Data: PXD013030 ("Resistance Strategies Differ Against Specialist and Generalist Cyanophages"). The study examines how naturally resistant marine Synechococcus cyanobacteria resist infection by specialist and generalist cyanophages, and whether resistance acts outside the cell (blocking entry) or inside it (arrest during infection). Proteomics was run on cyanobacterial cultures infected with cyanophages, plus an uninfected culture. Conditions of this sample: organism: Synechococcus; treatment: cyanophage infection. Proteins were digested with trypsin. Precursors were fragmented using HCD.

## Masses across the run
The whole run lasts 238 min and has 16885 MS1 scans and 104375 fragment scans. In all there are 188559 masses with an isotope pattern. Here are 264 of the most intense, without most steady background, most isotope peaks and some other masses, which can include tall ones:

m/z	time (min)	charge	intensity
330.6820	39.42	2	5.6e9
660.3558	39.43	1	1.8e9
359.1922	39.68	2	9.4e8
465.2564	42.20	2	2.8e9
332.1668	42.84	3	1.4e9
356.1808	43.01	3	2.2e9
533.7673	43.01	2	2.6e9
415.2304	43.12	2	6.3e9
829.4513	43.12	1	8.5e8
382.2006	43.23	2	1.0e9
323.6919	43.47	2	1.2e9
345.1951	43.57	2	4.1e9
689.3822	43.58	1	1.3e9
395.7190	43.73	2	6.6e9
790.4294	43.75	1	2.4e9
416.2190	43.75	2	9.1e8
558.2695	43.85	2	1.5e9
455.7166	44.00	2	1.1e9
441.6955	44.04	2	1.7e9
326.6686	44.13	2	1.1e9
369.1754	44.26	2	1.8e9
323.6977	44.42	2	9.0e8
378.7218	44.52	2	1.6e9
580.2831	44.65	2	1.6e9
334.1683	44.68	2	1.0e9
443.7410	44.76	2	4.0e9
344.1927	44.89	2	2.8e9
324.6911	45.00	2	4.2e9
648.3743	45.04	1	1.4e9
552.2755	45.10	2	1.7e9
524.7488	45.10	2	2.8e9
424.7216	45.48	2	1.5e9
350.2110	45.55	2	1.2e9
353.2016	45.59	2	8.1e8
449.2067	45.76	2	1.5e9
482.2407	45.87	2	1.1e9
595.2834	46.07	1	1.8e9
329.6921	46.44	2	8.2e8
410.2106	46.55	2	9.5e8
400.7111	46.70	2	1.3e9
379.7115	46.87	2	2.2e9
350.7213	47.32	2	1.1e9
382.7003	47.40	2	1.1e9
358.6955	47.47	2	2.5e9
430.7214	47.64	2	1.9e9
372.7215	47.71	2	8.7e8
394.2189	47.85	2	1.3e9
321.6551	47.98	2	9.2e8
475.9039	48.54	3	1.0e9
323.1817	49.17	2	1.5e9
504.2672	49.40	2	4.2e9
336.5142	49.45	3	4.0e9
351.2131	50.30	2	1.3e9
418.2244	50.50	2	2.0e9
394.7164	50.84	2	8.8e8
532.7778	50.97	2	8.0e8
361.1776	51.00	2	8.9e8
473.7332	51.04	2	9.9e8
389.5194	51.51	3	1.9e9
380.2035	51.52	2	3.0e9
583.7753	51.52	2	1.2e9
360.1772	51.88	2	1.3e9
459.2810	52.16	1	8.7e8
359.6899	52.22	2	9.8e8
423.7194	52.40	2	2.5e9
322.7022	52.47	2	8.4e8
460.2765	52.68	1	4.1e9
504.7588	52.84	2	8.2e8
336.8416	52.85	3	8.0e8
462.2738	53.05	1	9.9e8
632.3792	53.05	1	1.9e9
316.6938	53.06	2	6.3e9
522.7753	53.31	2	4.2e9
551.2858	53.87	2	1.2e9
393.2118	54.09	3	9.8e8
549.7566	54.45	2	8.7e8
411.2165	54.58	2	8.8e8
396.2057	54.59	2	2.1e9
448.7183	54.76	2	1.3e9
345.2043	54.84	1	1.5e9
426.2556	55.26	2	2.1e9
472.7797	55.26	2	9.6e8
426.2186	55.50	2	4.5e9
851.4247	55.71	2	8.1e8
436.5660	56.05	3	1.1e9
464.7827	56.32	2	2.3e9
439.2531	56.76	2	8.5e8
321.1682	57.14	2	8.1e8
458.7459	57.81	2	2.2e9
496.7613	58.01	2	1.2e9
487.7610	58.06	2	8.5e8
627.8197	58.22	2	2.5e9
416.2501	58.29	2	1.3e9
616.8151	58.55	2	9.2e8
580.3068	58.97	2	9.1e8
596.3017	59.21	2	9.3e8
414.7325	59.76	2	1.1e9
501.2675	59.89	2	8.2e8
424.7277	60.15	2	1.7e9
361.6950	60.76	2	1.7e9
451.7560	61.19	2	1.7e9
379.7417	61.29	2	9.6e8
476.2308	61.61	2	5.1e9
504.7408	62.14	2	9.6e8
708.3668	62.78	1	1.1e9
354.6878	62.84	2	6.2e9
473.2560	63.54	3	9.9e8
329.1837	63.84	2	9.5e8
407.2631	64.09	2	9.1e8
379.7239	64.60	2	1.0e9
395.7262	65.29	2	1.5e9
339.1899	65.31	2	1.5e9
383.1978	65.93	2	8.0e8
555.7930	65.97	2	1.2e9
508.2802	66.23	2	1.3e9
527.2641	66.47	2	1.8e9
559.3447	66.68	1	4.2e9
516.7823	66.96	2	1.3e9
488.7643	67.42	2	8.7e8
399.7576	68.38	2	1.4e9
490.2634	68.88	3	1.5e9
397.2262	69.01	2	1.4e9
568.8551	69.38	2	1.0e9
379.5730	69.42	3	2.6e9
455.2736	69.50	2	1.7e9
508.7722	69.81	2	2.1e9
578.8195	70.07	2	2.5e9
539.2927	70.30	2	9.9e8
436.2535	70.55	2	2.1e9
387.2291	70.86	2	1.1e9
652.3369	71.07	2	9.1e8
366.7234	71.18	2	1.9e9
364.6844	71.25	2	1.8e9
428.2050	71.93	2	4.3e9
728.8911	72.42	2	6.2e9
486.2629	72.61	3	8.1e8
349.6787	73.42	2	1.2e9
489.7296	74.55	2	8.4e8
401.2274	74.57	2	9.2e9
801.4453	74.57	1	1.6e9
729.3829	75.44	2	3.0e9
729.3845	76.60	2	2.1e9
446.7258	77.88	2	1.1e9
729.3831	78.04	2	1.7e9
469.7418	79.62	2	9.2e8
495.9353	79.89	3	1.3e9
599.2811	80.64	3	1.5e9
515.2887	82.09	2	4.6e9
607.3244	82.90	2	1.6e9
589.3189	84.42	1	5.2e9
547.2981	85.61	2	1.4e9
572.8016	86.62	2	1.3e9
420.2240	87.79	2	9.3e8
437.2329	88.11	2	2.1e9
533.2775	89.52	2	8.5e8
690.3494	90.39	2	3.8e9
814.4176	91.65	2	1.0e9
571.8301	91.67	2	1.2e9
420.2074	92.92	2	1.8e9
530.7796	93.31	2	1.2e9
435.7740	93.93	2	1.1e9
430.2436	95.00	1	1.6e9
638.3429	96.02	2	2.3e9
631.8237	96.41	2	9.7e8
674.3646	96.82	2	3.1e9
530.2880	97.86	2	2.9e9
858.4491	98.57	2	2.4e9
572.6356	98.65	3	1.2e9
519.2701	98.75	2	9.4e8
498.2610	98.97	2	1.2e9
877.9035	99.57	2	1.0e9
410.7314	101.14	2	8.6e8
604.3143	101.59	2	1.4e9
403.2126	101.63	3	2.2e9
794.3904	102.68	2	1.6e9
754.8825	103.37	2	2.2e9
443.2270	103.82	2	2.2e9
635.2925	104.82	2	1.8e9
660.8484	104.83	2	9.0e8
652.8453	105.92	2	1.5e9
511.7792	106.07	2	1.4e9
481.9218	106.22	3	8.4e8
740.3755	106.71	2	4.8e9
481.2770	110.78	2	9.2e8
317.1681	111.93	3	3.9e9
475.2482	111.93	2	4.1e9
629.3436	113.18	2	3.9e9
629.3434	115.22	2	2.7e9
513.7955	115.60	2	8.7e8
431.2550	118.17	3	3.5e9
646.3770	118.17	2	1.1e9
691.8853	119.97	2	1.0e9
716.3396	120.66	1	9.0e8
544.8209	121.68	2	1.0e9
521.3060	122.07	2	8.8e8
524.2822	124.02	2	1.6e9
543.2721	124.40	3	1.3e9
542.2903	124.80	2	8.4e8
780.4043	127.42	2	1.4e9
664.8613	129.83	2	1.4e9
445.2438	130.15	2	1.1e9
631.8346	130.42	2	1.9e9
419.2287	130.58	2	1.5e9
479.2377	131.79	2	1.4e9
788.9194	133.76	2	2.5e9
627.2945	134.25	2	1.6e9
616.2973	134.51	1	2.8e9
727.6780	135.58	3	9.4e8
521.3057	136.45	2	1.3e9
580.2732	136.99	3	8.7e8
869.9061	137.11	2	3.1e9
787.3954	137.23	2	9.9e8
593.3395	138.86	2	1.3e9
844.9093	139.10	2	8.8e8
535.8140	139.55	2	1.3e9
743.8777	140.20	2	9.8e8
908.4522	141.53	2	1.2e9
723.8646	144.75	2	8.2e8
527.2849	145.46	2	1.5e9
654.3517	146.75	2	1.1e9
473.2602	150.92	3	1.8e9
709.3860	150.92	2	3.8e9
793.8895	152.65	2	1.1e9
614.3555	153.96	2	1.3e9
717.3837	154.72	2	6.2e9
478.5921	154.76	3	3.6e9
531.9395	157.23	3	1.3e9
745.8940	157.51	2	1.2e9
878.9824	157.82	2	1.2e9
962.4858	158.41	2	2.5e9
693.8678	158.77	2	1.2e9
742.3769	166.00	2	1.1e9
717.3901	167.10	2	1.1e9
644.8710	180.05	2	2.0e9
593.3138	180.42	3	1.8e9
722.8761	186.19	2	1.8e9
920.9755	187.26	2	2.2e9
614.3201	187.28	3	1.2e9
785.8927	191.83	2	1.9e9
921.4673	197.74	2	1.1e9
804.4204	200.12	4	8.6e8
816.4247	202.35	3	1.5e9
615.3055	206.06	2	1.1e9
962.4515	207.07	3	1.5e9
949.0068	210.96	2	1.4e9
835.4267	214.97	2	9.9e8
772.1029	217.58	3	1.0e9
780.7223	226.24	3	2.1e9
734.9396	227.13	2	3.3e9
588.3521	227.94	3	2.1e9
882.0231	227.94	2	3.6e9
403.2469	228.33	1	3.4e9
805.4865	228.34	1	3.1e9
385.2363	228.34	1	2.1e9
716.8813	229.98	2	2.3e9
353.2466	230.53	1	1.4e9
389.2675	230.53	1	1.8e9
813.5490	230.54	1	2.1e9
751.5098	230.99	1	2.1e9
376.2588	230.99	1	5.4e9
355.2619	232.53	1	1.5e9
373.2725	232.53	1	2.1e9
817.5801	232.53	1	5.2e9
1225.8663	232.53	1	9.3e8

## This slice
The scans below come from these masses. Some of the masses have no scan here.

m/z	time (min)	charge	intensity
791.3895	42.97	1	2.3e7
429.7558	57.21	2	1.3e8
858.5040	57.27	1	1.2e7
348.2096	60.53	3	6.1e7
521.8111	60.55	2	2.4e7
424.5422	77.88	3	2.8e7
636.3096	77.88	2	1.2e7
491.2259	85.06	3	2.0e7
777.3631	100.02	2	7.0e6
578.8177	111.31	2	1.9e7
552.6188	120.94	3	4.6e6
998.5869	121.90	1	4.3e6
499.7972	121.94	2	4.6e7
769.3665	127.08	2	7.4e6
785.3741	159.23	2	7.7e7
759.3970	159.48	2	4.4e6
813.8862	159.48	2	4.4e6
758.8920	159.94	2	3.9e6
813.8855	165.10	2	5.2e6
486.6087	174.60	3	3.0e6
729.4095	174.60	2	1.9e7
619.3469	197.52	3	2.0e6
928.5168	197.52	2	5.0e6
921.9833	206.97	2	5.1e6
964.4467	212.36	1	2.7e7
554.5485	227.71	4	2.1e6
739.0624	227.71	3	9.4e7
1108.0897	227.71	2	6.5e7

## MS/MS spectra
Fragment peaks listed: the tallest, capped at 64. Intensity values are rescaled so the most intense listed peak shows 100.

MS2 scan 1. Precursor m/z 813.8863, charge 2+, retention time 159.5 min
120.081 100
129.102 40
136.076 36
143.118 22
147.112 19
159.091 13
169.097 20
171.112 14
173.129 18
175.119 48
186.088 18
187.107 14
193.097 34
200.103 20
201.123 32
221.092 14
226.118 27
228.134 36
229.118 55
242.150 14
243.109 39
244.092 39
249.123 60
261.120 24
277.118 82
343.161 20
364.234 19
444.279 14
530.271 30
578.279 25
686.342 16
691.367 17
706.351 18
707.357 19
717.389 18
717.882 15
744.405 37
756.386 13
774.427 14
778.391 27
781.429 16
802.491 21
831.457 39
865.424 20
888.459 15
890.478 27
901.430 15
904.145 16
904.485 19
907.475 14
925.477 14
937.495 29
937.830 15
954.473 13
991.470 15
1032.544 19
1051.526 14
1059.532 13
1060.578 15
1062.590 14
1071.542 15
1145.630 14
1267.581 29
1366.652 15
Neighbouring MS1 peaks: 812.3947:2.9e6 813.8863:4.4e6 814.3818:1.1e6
Labelled peaks: 261.120 y(2)+, 277.118 b(2)+, 1267.581 b(10)+, 1366.652 b(11)+, 243.109 y(2)-H2O+, 244.092 y(2)-NH3+, 343.161 y(3)-NH3+, 756.386 y(6)-NH3+, 249.123 a(2)+, 120.081 imm. F
Candidate: FEFDTVDK[+57.0215]LDVQN (25%); or FEFDTVDKLD[+57.0215]VQN (10%); or another sequence or form (65%)

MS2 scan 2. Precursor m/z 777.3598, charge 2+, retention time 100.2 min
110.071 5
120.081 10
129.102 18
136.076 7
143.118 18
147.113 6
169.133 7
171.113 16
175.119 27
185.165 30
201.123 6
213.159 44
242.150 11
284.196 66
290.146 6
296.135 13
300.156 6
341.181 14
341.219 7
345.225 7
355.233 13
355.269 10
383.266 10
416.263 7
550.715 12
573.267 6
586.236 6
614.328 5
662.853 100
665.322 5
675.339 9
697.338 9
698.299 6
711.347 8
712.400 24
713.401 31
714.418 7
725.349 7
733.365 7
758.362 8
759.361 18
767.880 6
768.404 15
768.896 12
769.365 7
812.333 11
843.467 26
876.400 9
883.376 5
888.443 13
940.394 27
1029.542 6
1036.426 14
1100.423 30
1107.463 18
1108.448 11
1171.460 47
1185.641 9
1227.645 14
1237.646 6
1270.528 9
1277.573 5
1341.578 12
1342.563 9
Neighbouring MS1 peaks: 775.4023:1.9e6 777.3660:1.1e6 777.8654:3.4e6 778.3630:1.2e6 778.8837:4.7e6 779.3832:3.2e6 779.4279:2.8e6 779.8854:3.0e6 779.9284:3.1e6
Labelled peaks: 175.119 y(1)+, 290.146 y(2)+, 812.333 y(6)+, 883.376 y(7)+, 940.394 y(8)+, 1100.423 y(9)+, 550.715 y(9)++, 1171.460 y(10)+, 586.236 y(10)++, 1270.528 y(11)+, 1341.578 y(12)+, 213.159 b(2)+, 284.196 b(3)+, 383.266 b(4)+, 614.328 b(6)+, 876.400 y(8)-CH4SO+, 1036.426 y(9)-CH4SO+, 1107.463 y(10)-CH4SO+, 1277.573 y(12)-CH4SO+, 185.165 a(2)+, 355.269 a(4)+, 242.150 internal-AVA, 341.219 internal-VAVA, 120.081 imm. F
Candidate: LVAVAC[+57.0215]GANM[+15.9949]NFDR (99%)

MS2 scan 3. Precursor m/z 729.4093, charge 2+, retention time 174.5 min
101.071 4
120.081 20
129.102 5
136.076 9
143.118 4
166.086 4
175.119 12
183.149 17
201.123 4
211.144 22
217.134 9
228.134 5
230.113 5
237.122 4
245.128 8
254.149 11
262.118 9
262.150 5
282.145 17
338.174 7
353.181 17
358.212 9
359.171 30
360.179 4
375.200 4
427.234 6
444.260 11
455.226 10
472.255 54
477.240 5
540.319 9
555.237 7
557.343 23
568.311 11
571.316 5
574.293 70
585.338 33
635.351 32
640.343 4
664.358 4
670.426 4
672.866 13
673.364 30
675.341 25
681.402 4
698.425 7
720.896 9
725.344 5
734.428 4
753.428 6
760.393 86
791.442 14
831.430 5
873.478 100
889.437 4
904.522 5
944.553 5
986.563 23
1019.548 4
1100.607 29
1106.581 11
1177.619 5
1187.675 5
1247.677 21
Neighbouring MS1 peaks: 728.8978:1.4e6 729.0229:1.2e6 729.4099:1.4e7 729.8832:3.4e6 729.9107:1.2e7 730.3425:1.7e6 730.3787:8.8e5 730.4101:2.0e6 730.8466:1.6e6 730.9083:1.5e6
Labelled peaks: 175.119 y(1)+, 262.150 y(2)+, 477.240 y(4)+, 574.293 y(5)+, 673.364 y(6)+, 760.393 y(7)+, 873.478 y(8)+, 986.563 y(9)+, 1100.607 y(10)+, 1247.677 y(11)+, 672.866 y(12)++, 211.144 b(2)+, 358.212 b(3)+, 472.255 b(4)+, 585.338 b(5)+, 698.425 b(6)+, 664.358 y(12)-NH3++, 455.226 b(4)-NH3+, 568.311 b(5)-NH3+, 681.402 b(6)-NH3+, 183.149 a(2)+, 444.260 a(4)+, 557.343 a(5)+, 670.426 a(6)+, 720.896 prec-NH3++, 201.123 internal-IS, 217.134 internal-PF-CO, 228.134 internal-NI, 245.128 internal-PF, 262.118 internal-FN, 359.171 internal-PFN, 375.200 internal-FNI, 101.071 imm. Q, 120.081 imm. F
Candidate: LPFNIISVPSQSR (99%)

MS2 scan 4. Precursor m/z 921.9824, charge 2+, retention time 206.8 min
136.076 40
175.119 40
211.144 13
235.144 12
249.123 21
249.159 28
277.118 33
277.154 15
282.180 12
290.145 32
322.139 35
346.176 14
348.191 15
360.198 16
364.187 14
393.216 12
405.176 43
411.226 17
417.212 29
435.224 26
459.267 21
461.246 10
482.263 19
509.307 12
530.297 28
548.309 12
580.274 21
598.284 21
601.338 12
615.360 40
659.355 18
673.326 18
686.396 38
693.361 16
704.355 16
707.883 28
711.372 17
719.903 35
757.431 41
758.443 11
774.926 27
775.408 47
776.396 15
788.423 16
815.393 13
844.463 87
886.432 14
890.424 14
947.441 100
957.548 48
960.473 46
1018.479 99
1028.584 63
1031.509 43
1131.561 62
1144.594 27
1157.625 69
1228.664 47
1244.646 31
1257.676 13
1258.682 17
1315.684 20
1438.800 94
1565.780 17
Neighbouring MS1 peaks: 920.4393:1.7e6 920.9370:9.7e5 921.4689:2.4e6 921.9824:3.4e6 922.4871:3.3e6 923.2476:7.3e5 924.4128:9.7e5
Labelled peaks: 175.119 y(1)+, 360.198 y(3)+, 459.267 y(4)+, 615.360 y(6)+, 686.396 y(7)+, 757.431 y(8)+, 844.463 y(9)+, 957.548 y(10)+, 1028.584 y(11)+, 1157.625 y(12)+, 1228.664 y(13)+, 1438.800 y(15)+, 719.903 y(15)++, 277.118 b(2)+, 405.176 b(3)+, 815.393 b(7)+, 886.432 b(8)+, 774.926 y(16)-H2O++, 598.284 b(5)-NH3+, 249.123 a(2)+, 211.144 internal-PL, 282.180 internal-PLA, 411.226 internal-PLAE, 482.263 internal-PLAEA
Candidate: FEQPLAEALSAAGVVNAR (90%)
Likely also present: YISYALLAGDASVLDDR (2+, m/z 921.47): 277.154 b(2)+, 290.145 y(2)+, 364.187 b(3)+, 704.355 y(6)+, 711.372 b(6)+, 890.424 y(8)+, 947.441 y(9)+, 1018.479 y(10)+, 1131.561 y(11)+, 1244.646 y(12)+, 1315.684 y(13)+, 1565.780 y(15)+

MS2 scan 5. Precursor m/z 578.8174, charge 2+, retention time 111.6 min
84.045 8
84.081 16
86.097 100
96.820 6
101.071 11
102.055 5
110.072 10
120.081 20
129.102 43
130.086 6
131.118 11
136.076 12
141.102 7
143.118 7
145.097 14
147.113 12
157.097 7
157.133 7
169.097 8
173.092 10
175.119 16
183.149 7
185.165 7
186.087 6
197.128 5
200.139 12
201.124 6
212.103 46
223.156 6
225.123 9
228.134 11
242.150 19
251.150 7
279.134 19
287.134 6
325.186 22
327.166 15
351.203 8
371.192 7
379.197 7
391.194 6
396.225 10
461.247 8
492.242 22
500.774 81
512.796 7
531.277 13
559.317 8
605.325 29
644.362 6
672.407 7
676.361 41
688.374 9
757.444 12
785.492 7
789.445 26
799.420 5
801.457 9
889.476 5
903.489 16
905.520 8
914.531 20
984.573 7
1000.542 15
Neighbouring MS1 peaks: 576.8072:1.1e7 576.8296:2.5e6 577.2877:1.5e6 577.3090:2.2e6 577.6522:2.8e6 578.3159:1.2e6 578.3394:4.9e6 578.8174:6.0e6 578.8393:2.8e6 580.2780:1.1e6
Labelled peaks: 175.119 y(1)+, 391.194 y(3)+, 492.242 y(4)+, 605.325 y(5)+, 676.361 y(6)+, 789.445 y(7)+, 903.489 y(8)+, 1000.542 y(9)+, 500.774 y(9)++, 157.097 b(2)+, 287.134 y(2)-NH3+, 129.102 a(2)+, 197.128 internal-VP, 200.139 internal-NL-CO, 212.103 internal-PN, 228.134 internal-NL, 325.186 internal-PNL, 396.225 internal-PNLA, 84.045 imm. E-H2O, 86.097 imm. L/I, 102.055 imm. E
Candidate: GVPNLALTSER (99%)

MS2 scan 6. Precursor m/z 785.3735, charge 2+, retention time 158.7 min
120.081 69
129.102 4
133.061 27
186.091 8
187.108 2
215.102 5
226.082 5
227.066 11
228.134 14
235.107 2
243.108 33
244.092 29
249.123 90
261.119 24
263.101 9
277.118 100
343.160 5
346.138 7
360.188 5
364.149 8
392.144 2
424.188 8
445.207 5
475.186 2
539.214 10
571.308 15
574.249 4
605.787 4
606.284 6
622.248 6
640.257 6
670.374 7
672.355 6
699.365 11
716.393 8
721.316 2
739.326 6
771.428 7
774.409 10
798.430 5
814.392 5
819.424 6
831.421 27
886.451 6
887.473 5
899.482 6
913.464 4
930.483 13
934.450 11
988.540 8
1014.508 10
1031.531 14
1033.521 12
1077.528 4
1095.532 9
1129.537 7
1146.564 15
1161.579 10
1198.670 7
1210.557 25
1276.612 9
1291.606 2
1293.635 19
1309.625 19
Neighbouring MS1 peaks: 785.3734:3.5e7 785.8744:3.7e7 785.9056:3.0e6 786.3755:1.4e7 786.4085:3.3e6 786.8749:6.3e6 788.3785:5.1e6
Labelled peaks: 133.061 y(1)+, 261.119 y(2)+, 360.188 y(3)+, 716.393 y(6)+, 831.421 y(7)+, 930.483 y(8)+, 1031.531 y(9)+, 1146.564 y(10)+, 1293.635 y(11)+, 277.118 b(2)+, 424.188 b(3)+, 539.214 b(4)+, 640.257 b(5)+, 739.326 b(6)+, 1095.532 b(9)+, 1210.557 b(10)+, 605.787 b(10)++, 1309.625 b(11)+, 243.108 y(2)-H2O+, 244.092 y(2)-NH3+, 343.160 y(3)-NH3+, 699.365 y(6)-NH3+, 814.392 y(7)-NH3+, 913.464 y(8)-NH3+, 1014.508 y(9)-NH3+, 1129.537 y(10)-NH3+, 1276.612 y(11)-NH3+, 622.248 b(5)-H2O+, 721.316 b(6)-H2O+, 1077.528 b(9)-H2O+, 1291.606 b(11)-H2O+, 249.123 a(2)+, 187.108 internal-VD-CO, 215.102 internal-VD, 228.134 internal-VQ, 235.107 internal-FD-CO, 263.101 internal-FD, 346.138 internal-FDT-H2O, 364.149 internal-FDT, 392.144 internal-EFD, 120.081 imm. F
Candidate: FEFDTVDKLDVQN (99%)

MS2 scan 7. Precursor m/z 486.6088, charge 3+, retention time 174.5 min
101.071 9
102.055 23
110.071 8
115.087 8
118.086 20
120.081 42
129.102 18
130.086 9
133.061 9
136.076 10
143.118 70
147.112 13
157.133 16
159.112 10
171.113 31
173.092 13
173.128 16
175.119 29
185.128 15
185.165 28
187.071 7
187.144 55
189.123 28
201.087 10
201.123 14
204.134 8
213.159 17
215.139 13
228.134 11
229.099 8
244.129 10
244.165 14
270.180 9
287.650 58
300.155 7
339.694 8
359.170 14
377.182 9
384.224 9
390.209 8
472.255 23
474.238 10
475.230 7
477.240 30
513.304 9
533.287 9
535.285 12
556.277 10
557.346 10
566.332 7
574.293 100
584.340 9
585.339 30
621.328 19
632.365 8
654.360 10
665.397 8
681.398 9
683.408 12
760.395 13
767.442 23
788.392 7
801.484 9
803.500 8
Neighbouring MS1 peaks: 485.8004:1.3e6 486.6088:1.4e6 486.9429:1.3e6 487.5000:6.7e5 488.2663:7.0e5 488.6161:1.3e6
The same neutral mass as scan 3, at another charge and at about the same time. Shared peaks include that scan's b(4)+, b(5)+, y(1)+, y(4)+, y(5)+ and y(7)+.
Labelled peaks: 175.119 y(1)+, 390.209 y(3)+, 477.240 y(4)+, 574.293 y(5)+, 287.650 y(5)++, 760.395 y(7)+, 472.255 b(4)+, 585.339 b(5)+, 556.277 y(5)-H2O+, 681.398 b(6)-NH3+, 767.442 b(7)-H2O+, 557.346 a(5)+, 359.170 internal-PFN, 101.071 imm. Q, 120.081 imm. F
Candidate: LPFNIISVPSQSR (99%)

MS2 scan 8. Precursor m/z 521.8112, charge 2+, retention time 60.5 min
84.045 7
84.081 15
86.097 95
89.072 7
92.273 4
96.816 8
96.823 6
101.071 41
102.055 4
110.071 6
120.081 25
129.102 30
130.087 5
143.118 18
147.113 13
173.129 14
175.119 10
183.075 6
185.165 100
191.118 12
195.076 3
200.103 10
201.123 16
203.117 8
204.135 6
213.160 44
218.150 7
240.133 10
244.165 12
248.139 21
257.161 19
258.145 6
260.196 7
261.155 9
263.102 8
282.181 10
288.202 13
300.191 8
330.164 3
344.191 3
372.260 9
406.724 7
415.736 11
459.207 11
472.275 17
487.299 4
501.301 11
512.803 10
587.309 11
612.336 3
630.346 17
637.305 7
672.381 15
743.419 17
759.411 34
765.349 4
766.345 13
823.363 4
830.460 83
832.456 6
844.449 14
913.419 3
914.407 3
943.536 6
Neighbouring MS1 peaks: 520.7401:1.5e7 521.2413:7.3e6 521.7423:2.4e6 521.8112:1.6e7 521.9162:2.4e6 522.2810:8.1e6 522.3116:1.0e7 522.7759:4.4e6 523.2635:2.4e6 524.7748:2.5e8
Labelled peaks: 147.113 y(1)+, 244.165 y(2)+, 372.260 y(3)+, 501.301 y(4)+, 630.346 y(5)+, 830.460 y(7)+, 415.736 y(7)++, 943.536 y(8)+, 472.275 y(8)++, 213.160 b(2)+, 300.191 b(3)+, 129.102 y(1)-H2O+, 130.087 y(1)-NH3+, 612.336 y(5)-H2O+, 406.724 y(7)-H2O++, 282.181 b(3)-H2O+, 185.165 a(2)+, 512.803 prec-H2O++, 173.129 internal-LS-CO, 201.123 internal-LS, 240.133 internal-EK-H2O, 258.145 internal-EK, 330.164 internal-SIE, 459.207 internal-SIEE, 84.045 imm. E-H2O, 84.081 imm. K-NH3, 86.097 imm. L/I, 102.055 imm. E
Candidate: VLSIEEKPK (99%)

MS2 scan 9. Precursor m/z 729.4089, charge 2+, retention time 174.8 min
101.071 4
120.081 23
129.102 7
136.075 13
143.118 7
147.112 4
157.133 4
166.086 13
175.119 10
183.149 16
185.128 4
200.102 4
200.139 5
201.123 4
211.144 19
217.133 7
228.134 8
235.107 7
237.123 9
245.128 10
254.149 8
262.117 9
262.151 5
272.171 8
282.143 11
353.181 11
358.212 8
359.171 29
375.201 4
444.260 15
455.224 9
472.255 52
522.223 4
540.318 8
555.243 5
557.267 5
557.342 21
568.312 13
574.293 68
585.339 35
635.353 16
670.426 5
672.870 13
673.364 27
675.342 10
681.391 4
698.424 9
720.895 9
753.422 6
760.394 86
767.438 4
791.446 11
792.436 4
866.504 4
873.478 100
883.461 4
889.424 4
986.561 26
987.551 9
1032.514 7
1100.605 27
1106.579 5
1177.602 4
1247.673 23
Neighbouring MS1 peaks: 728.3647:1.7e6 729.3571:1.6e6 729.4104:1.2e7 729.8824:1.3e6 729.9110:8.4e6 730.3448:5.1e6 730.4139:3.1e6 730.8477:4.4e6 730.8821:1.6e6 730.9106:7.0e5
The same precursor as scan 3 and at about the same time. The peaks in common include scan 3's y(5)+, y(6)+, y(7)+, y(8)+, y(9)+, y(10)+, y(11)+ and y(12)++.
Labelled peaks: 175.119 y(1)+, 262.151 y(2)+, 574.293 y(5)+, 673.364 y(6)+, 760.394 y(7)+, 873.478 y(8)+, 986.561 y(9)+, 1100.605 y(10)+, 1247.673 y(11)+, 672.870 y(12)++, 211.144 b(2)+, 358.212 b(3)+, 472.255 b(4)+, 585.339 b(5)+, 698.424 b(6)+, 557.267 y(5)-NH3+, 455.224 b(4)-NH3+, 568.312 b(5)-NH3+, 681.391 b(6)-NH3+, 767.438 b(7)-H2O+, 866.504 b(8)-H2O+, 183.149 a(2)+, 444.260 a(4)+, 557.342 a(5)+, 670.426 a(6)+, 720.895 prec-NH3++, 200.139 internal-NI-CO, 201.123 internal-IS, 217.133 internal-PF-CO, 228.134 internal-NI, 245.128 internal-PF, 262.117 internal-FN, 359.171 internal-PFN, 375.201 internal-FNI, 101.071 imm. Q, 120.081 imm. F
Candidate: LPFNIISVPSQSR (99%)

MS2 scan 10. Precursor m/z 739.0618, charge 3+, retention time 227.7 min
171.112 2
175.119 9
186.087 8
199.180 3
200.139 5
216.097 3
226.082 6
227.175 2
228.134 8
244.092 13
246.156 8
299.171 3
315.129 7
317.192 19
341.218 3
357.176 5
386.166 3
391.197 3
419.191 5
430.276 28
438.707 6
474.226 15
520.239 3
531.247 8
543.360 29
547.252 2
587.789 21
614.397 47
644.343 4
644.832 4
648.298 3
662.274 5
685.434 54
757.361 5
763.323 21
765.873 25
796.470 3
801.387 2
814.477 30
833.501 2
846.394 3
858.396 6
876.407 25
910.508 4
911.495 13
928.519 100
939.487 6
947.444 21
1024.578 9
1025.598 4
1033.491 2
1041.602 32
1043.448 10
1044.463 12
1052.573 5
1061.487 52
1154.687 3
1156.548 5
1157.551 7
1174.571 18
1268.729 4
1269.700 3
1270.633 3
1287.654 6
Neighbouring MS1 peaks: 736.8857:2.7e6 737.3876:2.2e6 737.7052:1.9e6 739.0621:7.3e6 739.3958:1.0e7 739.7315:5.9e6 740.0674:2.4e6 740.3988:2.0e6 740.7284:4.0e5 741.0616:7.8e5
Labelled peaks: 175.119 y(1)+, 246.156 y(2)+, 317.192 y(3)+, 430.276 y(4)+, 543.360 y(5)+, 614.397 y(6)+, 685.434 y(7)+, 814.477 y(8)+, 928.519 y(9)+, 1041.602 y(10)+, 1154.687 y(11)+, 1268.729 y(12)+, 419.191 b(4)+, 520.239 b(5)+, 648.298 b(7)+, 763.323 b(8)+, 876.407 b(9)+, 947.444 b(10)+, 1061.487 b(11)+, 1174.571 b(12)+, 1287.654 b(13)+, 796.470 y(8)-H2O+, 910.508 y(9)-H2O+, 911.495 y(9)-NH3+, 1024.578 y(10)-NH3+, 858.396 b(9)-H2O+, 1044.463 b(11)-NH3+, 1157.551 b(12)-NH3+, 1270.633 b(13)-NH3+, 171.112 a(2)+, 228.134 a(3)+, 391.197 a(4)+, 1033.491 a(11)+, 186.087 internal-AN, 199.180 internal-LL-CO, 216.097 internal-NE-CO, 226.082 internal-NE-H2O, 227.175 internal-LL, 244.092 internal-NE, 299.171 internal-LAN, 315.129 internal-NEA, 341.218 internal-NLL, 357.176 internal-LNE, 386.166 internal-NEAA, 547.252 internal-PGYTGA
Candidate: TPGYTGADLANLLNEAAILAAR (95%)

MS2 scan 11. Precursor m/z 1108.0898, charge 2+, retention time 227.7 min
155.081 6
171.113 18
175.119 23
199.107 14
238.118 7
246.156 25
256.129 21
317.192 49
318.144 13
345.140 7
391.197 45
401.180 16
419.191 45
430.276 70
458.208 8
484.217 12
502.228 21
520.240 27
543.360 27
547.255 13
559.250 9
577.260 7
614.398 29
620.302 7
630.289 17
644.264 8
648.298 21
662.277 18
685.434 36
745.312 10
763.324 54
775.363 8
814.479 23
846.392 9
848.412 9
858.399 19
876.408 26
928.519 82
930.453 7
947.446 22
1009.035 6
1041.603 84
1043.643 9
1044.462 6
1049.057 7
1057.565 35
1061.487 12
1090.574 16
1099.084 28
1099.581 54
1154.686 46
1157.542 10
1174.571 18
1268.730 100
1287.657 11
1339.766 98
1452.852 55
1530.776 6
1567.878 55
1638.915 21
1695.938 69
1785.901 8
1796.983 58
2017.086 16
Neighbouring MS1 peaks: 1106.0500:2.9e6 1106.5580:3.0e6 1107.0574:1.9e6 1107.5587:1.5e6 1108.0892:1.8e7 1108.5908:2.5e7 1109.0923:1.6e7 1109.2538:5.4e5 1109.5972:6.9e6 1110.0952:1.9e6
The same neutral mass as scan 10, at another charge and at about the same time. The peaks in common include scan 10's y(5)+, y(6)+, y(7)+, y(8)+, y(9)+, y(10)+, y(11)+ and y(12)+.
Labelled peaks: 175.119 y(1)+, 246.156 y(2)+, 317.192 y(3)+, 430.276 y(4)+, 543.360 y(5)+, 614.398 y(6)+, 685.434 y(7)+, 814.479 y(8)+, 928.519 y(9)+, 1041.603 y(10)+, 1154.686 y(11)+, 1268.730 y(12)+, 1339.766 y(13)+, 1452.852 y(14)+, 1567.878 y(15)+, 1638.915 y(16)+, 1695.938 y(17)+, 1796.983 y(18)+, 1009.035 y(20)++, 1057.565 y(21)++, 199.107 b(2)+, 256.129 b(3)+, 419.191 b(4)+, 520.240 b(5)+, 577.260 b(6)+, 648.298 b(7)+, 763.324 b(8)+, 876.408 b(9)+, 947.446 b(10)+, 1061.487 b(11)+, 1174.571 b(12)+, 1287.657 b(13)+, 1785.901 b(18)+, 1049.057 y(21)-NH3++, 238.118 b(3)-H2O+, 401.180 b(4)-H2O+, 502.228 b(5)-H2O+, 559.250 b(6)-H2O+, 630.289 b(7)-H2O+, 745.312 b(8)-H2O+, 858.399 b(9)-H2O+, 1044.462 b(11)-NH3+, 1157.542 b(12)-NH3+, 171.113 a(2)+, 391.197 a(4)+, 620.302 a(7)+, 848.412 a(9)+, 1099.084 prec-H2O++, 1099.581 prec-NH3++, 155.081 internal-PG, 318.144 internal-PGY, 345.140 internal-TGAD
Candidate: TPGYTGADLANLLNEAAILAAR (99%)

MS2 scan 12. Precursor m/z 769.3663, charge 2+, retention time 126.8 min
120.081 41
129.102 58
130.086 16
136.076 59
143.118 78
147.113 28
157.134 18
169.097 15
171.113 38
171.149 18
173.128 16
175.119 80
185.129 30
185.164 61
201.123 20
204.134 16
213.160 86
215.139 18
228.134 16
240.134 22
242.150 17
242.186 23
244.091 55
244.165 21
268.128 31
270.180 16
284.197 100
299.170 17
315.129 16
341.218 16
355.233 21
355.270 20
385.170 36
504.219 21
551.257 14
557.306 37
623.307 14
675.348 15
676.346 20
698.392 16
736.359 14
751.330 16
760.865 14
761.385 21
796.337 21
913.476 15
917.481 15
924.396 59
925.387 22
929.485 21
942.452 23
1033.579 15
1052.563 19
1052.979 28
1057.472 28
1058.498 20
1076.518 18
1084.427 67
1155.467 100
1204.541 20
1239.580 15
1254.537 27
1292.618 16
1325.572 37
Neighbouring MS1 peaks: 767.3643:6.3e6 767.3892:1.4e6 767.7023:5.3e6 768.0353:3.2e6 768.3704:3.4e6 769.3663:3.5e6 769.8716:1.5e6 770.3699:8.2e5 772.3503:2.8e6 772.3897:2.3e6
Compared with scan 2, the neutral mass is about 15.99 Da lighter. Recurring here: that scan's b(2)+, b(3)+ and y(1)+. Moved by the same mass: that scan's y(6)+ to 796.337, y(8)+ to 924.396, y(9)+ to 1084.427, y(10)+ to 1155.467, y(11)+ to 1254.537.
Labelled peaks: 175.119 y(1)+, 551.257 y(4)+, 796.337 y(6)+, 924.396 y(8)+, 1084.427 y(9)+, 1155.467 y(10)+, 1254.537 y(11)+, 1325.572 y(12)+, 213.160 b(2)+, 284.197 b(3)+, 185.164 a(2)+, 242.150 internal-AVA, 270.180 internal-VAV, 341.218 internal-VAVA, 120.081 imm. F
Candidate: LVAVAC[+57.0215]GANMNFDR (99%)

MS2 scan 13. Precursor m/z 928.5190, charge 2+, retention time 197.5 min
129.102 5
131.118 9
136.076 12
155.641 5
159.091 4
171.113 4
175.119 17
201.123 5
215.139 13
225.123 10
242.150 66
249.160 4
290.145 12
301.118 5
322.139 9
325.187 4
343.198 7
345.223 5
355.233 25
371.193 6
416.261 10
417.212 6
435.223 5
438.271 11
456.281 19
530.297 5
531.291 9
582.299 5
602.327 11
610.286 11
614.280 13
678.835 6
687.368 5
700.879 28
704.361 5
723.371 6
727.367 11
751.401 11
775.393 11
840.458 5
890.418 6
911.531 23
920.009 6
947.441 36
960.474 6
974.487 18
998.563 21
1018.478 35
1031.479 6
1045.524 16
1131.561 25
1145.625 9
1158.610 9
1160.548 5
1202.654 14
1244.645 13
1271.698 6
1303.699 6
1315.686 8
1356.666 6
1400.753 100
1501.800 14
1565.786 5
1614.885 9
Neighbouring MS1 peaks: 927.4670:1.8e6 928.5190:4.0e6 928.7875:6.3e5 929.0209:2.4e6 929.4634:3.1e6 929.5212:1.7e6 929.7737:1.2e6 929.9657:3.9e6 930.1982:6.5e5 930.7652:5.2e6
Labelled peaks: 175.119 y(1)+, 416.261 y(3)+, 531.291 y(4)+, 602.327 y(5)+, 911.531 y(8)+, 998.563 y(9)+, 1145.625 y(10)+, 1202.654 y(11)+, 1303.699 y(12)+, 1400.753 y(13)+, 700.879 y(13)++, 1501.800 y(14)+, 751.401 y(14)++, 1614.885 y(15)+, 242.150 b(2)+, 355.233 b(3)+, 456.281 b(4)+, 225.123 b(2)-NH3+, 438.271 b(4)-H2O+, 840.458 b(8)-H2O+, 920.009 prec-NH3++, 171.113 internal-VA, 215.139 internal-LT, 325.187 internal-QLT-H2O, 343.198 internal-QLT
Candidate: LQLTPTGFSPLVADQLR (99%)

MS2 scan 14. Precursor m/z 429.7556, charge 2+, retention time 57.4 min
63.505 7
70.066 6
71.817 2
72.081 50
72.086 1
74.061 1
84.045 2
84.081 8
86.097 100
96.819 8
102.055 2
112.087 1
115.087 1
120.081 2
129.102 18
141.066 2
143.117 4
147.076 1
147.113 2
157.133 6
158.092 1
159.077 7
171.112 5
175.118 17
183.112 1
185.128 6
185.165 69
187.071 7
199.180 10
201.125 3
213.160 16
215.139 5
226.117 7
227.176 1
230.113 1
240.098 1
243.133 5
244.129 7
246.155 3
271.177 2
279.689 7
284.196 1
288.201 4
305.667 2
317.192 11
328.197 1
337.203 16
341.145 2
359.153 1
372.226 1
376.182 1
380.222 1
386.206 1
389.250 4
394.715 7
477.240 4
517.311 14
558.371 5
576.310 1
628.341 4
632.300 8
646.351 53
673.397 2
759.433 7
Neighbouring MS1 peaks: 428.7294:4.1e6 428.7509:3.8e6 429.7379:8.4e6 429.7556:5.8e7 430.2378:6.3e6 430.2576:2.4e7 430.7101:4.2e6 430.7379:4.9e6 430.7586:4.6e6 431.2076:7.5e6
Labelled peaks: 175.118 y(1)+, 288.201 y(2)+, 389.250 y(3)+, 517.311 y(4)+, 646.351 y(5)+, 759.433 y(6)+, 380.222 y(6)++, 213.160 b(2)+, 158.092 y(1)-NH3+, 271.177 y(2)-NH3+, 372.226 y(3)-NH3+, 628.341 y(5)-H2O+, 185.165 a(2)+, 215.139 internal-TL, 230.113 internal-QT, 243.133 internal-IE, 341.145 internal-EQT-H2O, 359.153 internal-EQT, 72.081 imm. V, 74.061 imm. T, 84.045 imm. E-H2O, 86.097 imm. L/I, 102.055 imm. E, 112.087 imm. R-NH3
Candidate: VIEQTLR (99%)

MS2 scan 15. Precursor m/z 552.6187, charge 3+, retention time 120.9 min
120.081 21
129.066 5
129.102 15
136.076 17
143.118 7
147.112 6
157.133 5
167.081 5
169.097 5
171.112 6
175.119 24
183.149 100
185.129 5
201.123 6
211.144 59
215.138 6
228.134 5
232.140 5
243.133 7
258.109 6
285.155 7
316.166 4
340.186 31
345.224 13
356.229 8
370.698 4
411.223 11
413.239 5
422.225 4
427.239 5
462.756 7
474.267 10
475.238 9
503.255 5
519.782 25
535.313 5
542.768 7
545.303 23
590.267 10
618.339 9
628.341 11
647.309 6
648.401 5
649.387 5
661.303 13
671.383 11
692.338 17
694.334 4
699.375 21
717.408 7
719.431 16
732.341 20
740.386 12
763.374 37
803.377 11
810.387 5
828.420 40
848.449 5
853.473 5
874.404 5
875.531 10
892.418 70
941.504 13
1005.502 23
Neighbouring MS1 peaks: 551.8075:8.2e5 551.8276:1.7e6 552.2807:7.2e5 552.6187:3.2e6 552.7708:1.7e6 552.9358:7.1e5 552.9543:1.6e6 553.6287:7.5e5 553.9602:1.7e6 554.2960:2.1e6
Labelled peaks: 175.119 y(1)+, 475.238 y(3)+, 590.267 y(4)+, 661.303 y(5)+, 732.341 y(6)+, 803.377 y(7)+, 740.386 b(7)+, 370.698 b(7)++, 853.473 b(8)+, 427.239 b(8)++, 462.756 b(9)++, 828.420 prec++
Candidate: VLRPGGC[+57.0215]LAAADWNR (90%)
Likely also present: AGEMVC[+57.0215]LIGR (2+, m/z 553.28): 129.066 b(2)+, 232.140 y(2)+, 258.109 b(3)+, 345.224 y(3)+, 618.339 y(5)+, 717.408 y(6)+, 848.449 y(7)+

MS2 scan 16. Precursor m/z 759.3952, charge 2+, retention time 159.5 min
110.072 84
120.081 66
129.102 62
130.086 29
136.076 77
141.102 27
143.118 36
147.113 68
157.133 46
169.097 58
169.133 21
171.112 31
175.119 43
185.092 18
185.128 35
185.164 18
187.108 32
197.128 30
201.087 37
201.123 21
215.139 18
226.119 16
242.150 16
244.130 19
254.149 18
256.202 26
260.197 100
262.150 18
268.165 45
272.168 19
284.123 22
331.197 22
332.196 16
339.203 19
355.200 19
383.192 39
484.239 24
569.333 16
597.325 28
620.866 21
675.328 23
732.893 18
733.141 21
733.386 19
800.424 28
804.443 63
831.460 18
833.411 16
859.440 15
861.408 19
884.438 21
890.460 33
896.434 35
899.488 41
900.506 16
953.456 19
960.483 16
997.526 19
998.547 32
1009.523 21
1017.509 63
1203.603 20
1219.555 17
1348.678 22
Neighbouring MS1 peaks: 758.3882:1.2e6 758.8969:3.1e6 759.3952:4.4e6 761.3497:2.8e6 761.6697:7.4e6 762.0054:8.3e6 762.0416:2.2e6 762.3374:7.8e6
Labelled peaks: 175.119 y(1)+, 859.440 y(7)+, 960.483 y(8)+, 1017.509 y(9)+, 1203.603 y(11)+, 201.087 b(2)+, 383.192 b(4)-H2O+
Candidate: AELSVGTAIQEGWR isolated at M+1 (90%)

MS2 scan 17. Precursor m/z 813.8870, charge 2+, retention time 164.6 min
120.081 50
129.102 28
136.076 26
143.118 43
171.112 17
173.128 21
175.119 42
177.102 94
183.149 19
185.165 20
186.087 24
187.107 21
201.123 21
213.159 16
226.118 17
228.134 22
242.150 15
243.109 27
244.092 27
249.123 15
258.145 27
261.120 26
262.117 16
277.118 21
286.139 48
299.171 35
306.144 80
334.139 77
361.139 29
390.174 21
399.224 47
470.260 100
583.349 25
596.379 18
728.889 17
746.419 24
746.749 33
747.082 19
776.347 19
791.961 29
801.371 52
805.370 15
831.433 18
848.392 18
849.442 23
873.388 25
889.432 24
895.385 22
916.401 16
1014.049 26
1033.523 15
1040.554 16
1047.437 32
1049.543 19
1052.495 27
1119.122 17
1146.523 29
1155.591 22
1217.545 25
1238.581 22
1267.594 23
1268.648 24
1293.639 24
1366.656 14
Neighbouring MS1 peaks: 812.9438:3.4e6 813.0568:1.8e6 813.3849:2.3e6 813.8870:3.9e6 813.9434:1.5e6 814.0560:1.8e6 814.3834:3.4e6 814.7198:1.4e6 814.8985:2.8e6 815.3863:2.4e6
Labelled peaks: 261.120 y(2)+, 831.433 y(7)+, 1293.639 y(11)+, 334.139 b(2)+, 1267.594 b(10)+, 1366.656 b(11)+, 243.109 y(2)-H2O+, 244.092 y(2)-NH3+, 177.102 a(1)+, 306.144 a(2)+, 805.370 prec-NH3++, 120.081 imm. F
Candidate: [+57.0215]-FEFDTVDKLDVQN (25%); or FE[+57.0215]FDTVDKLDVQN (10%); or another sequence or form (65%)

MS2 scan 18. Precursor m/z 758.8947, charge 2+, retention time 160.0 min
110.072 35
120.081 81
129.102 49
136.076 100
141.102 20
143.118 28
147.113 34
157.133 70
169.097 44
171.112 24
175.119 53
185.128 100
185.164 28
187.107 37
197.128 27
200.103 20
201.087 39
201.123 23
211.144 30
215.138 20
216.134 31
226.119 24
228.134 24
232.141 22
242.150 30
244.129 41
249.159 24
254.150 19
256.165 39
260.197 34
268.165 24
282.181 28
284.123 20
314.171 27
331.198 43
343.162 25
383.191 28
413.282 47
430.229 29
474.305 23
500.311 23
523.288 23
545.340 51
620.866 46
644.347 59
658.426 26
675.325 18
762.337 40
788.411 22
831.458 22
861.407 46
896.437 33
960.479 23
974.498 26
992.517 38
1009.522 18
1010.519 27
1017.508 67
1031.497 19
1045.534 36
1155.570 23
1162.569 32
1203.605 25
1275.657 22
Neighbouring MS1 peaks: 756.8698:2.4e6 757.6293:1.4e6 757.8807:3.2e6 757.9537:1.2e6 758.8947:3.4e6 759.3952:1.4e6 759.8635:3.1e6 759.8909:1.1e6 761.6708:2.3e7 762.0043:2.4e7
Labelled peaks: 175.119 y(1)+, 675.325 y(5)+, 788.411 y(6)+, 430.229 y(7)++, 960.479 y(8)+, 1017.508 y(9)+, 1203.605 y(11)+, 201.087 b(2)+, 314.171 b(3)+, 383.191 b(4)-H2O+
Candidate: AELSVGTAIQEGWR (90%)

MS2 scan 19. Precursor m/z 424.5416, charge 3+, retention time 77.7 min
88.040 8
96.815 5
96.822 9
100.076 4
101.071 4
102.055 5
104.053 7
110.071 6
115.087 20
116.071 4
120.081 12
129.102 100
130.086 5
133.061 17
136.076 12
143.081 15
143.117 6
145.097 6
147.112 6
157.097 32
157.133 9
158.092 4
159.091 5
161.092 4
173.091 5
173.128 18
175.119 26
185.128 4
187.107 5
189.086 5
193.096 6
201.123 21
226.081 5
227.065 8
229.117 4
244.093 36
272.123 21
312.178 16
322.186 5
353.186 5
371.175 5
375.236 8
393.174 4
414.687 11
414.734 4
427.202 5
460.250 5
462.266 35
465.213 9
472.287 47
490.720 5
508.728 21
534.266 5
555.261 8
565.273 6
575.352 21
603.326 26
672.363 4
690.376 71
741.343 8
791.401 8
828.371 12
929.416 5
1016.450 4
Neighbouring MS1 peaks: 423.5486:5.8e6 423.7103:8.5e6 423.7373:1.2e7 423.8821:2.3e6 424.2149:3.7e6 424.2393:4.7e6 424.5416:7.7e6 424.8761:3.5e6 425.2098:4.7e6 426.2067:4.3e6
Labelled peaks: 175.119 y(1)+, 312.178 y(2)+, 427.202 y(3)+, 555.261 y(4)+, 741.343 y(5)+, 371.175 y(5)++, 828.371 y(6)+, 414.687 y(6)++, 929.416 y(7)+, 465.213 y(7)++, 1016.450 y(8)+, 508.728 y(8)++, 565.273 y(9)++, 143.081 b(2)+, 158.092 y(1)-NH3+, 115.087 a(2)+, 88.040 imm. D, 101.071 imm. Q, 110.071 imm. H, 159.091 imm. W
Candidate: AAISTSWQDHR (99%)

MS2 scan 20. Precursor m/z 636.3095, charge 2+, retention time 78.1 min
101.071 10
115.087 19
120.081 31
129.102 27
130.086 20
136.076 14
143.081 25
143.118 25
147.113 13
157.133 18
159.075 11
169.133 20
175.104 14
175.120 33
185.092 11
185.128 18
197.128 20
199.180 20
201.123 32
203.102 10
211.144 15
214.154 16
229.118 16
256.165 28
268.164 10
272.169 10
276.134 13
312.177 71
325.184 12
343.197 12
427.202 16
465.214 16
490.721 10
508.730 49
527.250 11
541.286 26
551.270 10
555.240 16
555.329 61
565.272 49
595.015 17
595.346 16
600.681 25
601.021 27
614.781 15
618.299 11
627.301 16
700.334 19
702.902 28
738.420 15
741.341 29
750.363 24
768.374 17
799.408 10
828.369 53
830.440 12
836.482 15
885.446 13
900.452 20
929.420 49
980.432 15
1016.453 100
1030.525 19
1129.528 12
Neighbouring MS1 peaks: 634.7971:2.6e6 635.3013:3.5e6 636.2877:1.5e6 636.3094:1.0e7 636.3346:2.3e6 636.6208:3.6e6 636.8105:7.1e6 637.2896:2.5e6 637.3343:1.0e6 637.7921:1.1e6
Same neutral mass as scan 19, in a different charge state and at about the same time. The peaks in common include scan 19's y(3)+, y(5)+, y(6)+, y(7)+, y(7)++, y(8)+, y(8)++ and y(9)++.
Labelled peaks: 175.120 y(1)+, 312.177 y(2)+, 427.202 y(3)+, 741.341 y(5)+, 828.369 y(6)+, 929.420 y(7)+, 465.214 y(7)++, 1016.453 y(8)+, 508.730 y(8)++, 1129.528 y(9)+, 565.272 y(9)++, 143.081 b(2)+, 256.165 b(3)+, 343.197 b(4)+, 325.184 b(4)-H2O+, 115.087 a(2)+, 627.301 prec-H2O++, 157.133 internal-AI-CO, 185.128 internal-AI, 201.123 internal-IS, 101.071 imm. Q
Candidate: AAISTSWQDHR (99%)

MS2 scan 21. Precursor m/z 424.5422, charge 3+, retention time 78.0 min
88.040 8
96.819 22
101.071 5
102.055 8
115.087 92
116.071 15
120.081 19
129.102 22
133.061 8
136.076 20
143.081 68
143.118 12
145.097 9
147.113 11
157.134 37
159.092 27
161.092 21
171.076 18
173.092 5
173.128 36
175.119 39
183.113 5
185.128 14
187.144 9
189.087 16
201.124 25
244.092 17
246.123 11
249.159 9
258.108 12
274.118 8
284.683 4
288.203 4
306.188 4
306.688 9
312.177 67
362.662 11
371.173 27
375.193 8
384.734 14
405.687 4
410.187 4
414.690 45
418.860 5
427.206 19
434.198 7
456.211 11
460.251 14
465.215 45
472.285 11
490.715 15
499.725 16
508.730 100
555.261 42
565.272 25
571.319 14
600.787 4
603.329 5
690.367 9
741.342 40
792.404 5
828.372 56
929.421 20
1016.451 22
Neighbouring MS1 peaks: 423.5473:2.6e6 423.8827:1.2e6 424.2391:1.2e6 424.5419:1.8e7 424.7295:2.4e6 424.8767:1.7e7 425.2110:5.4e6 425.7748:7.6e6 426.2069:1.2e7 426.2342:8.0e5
Same neutral mass as scan 20, in a different charge state and at about the same time. The peaks in common include scan 20's y(3)+, y(5)+, y(6)+, y(7)+, y(7)++, y(8)+, y(8)++ and y(9)++.
Labelled peaks: 175.119 y(1)+, 312.177 y(2)+, 427.206 y(3)+, 555.261 y(4)+, 741.342 y(5)+, 371.173 y(5)++, 828.372 y(6)+, 414.690 y(6)++, 929.421 y(7)+, 465.215 y(7)++, 1016.451 y(8)+, 508.730 y(8)++, 565.272 y(9)++, 600.787 y(10)++, 143.081 b(2)+, 362.662 y(5)-NH3++, 405.687 y(6)-H2O++, 456.211 y(7)-H2O++, 499.725 y(8)-H2O++, 115.087 a(2)+, 157.134 internal-AI-CO, 161.092 internal-ST-CO, 171.076 internal-ST-H2O, 173.128 internal-IS-CO, 183.113 internal-IS-H2O, 185.128 internal-AI, 189.087 internal-ST, 201.124 internal-IS, 244.092 internal-QD, 246.123 internal-SW-CO, 274.118 internal-SW, 88.040 imm. D, 101.071 imm. Q, 159.092 imm. W
Candidate: AAISTSWQDHR (99%)

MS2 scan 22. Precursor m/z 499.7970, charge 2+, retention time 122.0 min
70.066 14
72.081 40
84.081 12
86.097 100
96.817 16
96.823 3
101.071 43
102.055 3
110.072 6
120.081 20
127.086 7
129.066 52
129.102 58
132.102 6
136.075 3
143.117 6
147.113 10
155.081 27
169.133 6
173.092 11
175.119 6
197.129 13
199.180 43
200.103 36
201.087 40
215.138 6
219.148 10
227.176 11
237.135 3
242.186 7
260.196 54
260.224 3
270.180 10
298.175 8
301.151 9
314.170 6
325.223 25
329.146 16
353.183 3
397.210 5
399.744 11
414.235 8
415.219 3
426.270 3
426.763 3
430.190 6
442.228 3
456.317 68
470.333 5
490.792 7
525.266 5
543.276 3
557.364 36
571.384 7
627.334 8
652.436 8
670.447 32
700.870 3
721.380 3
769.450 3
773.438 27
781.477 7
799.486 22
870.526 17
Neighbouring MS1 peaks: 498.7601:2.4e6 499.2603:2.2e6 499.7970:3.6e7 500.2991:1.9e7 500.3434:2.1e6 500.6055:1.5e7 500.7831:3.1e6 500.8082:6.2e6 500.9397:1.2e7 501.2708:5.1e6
Labelled peaks: 132.102 y(1)+, 260.196 y(2)+, 456.317 y(4)+, 557.364 y(5)+, 670.447 y(6)+, 799.486 y(7)+, 870.526 y(8)+, 129.066 b(2)+, 200.103 b(3)+, 329.146 b(4)+, 442.228 b(5)+, 543.276 b(6)+, 242.186 y(2)-H2O+, 270.180 y(5)-H2O++, 652.436 y(6)-H2O+, 781.477 y(7)-H2O+, 426.763 y(8)-H2O++, 525.266 b(6)-H2O+, 721.380 b(8)-H2O+, 101.071 a(2)+, 301.151 a(4)+, 414.235 a(5)+, 490.792 prec-H2O++, 169.133 internal-PV-CO, 173.092 internal-AE-CO, 197.129 internal-PV, 201.087 internal-AE, 215.138 internal-LT, 298.175 internal-TPV, 314.170 internal-AEL, 325.223 internal-PVK, 415.219 internal-AELT, 426.270 internal-TPVK, 70.066 imm. P, 72.081 imm. V, 84.081 imm. K-NH3, 86.097 imm. L/I, 102.055 imm. E
Candidate: GAAELTPVKL (99%)

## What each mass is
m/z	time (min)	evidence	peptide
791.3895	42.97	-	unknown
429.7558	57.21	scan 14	VIEQTLR
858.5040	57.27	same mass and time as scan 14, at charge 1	VIEQTLR
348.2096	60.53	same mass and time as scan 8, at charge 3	VLSIEEKPK
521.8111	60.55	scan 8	VLSIEEKPK
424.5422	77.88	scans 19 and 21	AAISTSWQDHR
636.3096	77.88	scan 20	AAISTSWQDHR
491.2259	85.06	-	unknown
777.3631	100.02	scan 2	LVAVAC[+57.0215]GANM[+15.9949]NFDR
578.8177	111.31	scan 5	GVPNLALTSER
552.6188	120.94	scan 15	VLRPGGC[+57.0215]LAAADWNR
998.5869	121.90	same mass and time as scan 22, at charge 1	GAAELTPVKL
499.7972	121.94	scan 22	GAAELTPVKL
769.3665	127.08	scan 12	LVAVAC[+57.0215]GANMNFDR
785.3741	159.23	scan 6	FEFDTVDKLDVQN
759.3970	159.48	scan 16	AELSVGTAIQEGWR isolated at M+1
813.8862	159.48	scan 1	FEFDTVDK[+57.0215]LDVQN (only a guess)
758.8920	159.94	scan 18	AELSVGTAIQEGWR
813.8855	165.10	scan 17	[+57.0215]-FEFDTVDKLDVQN (only a guess)
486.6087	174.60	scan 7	LPFNIISVPSQSR
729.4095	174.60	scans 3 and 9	LPFNIISVPSQSR
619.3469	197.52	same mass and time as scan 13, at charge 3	LQLTPTGFSPLVADQLR
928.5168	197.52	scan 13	LQLTPTGFSPLVADQLR
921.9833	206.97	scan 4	FEQPLAEALSAAGVVNAR
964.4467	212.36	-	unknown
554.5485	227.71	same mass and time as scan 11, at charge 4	TPGYTGADLANLLNEAAILAAR
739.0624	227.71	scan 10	TPGYTGADLANLLNEAAILAAR
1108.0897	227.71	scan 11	TPGYTGADLANLLNEAAILAAR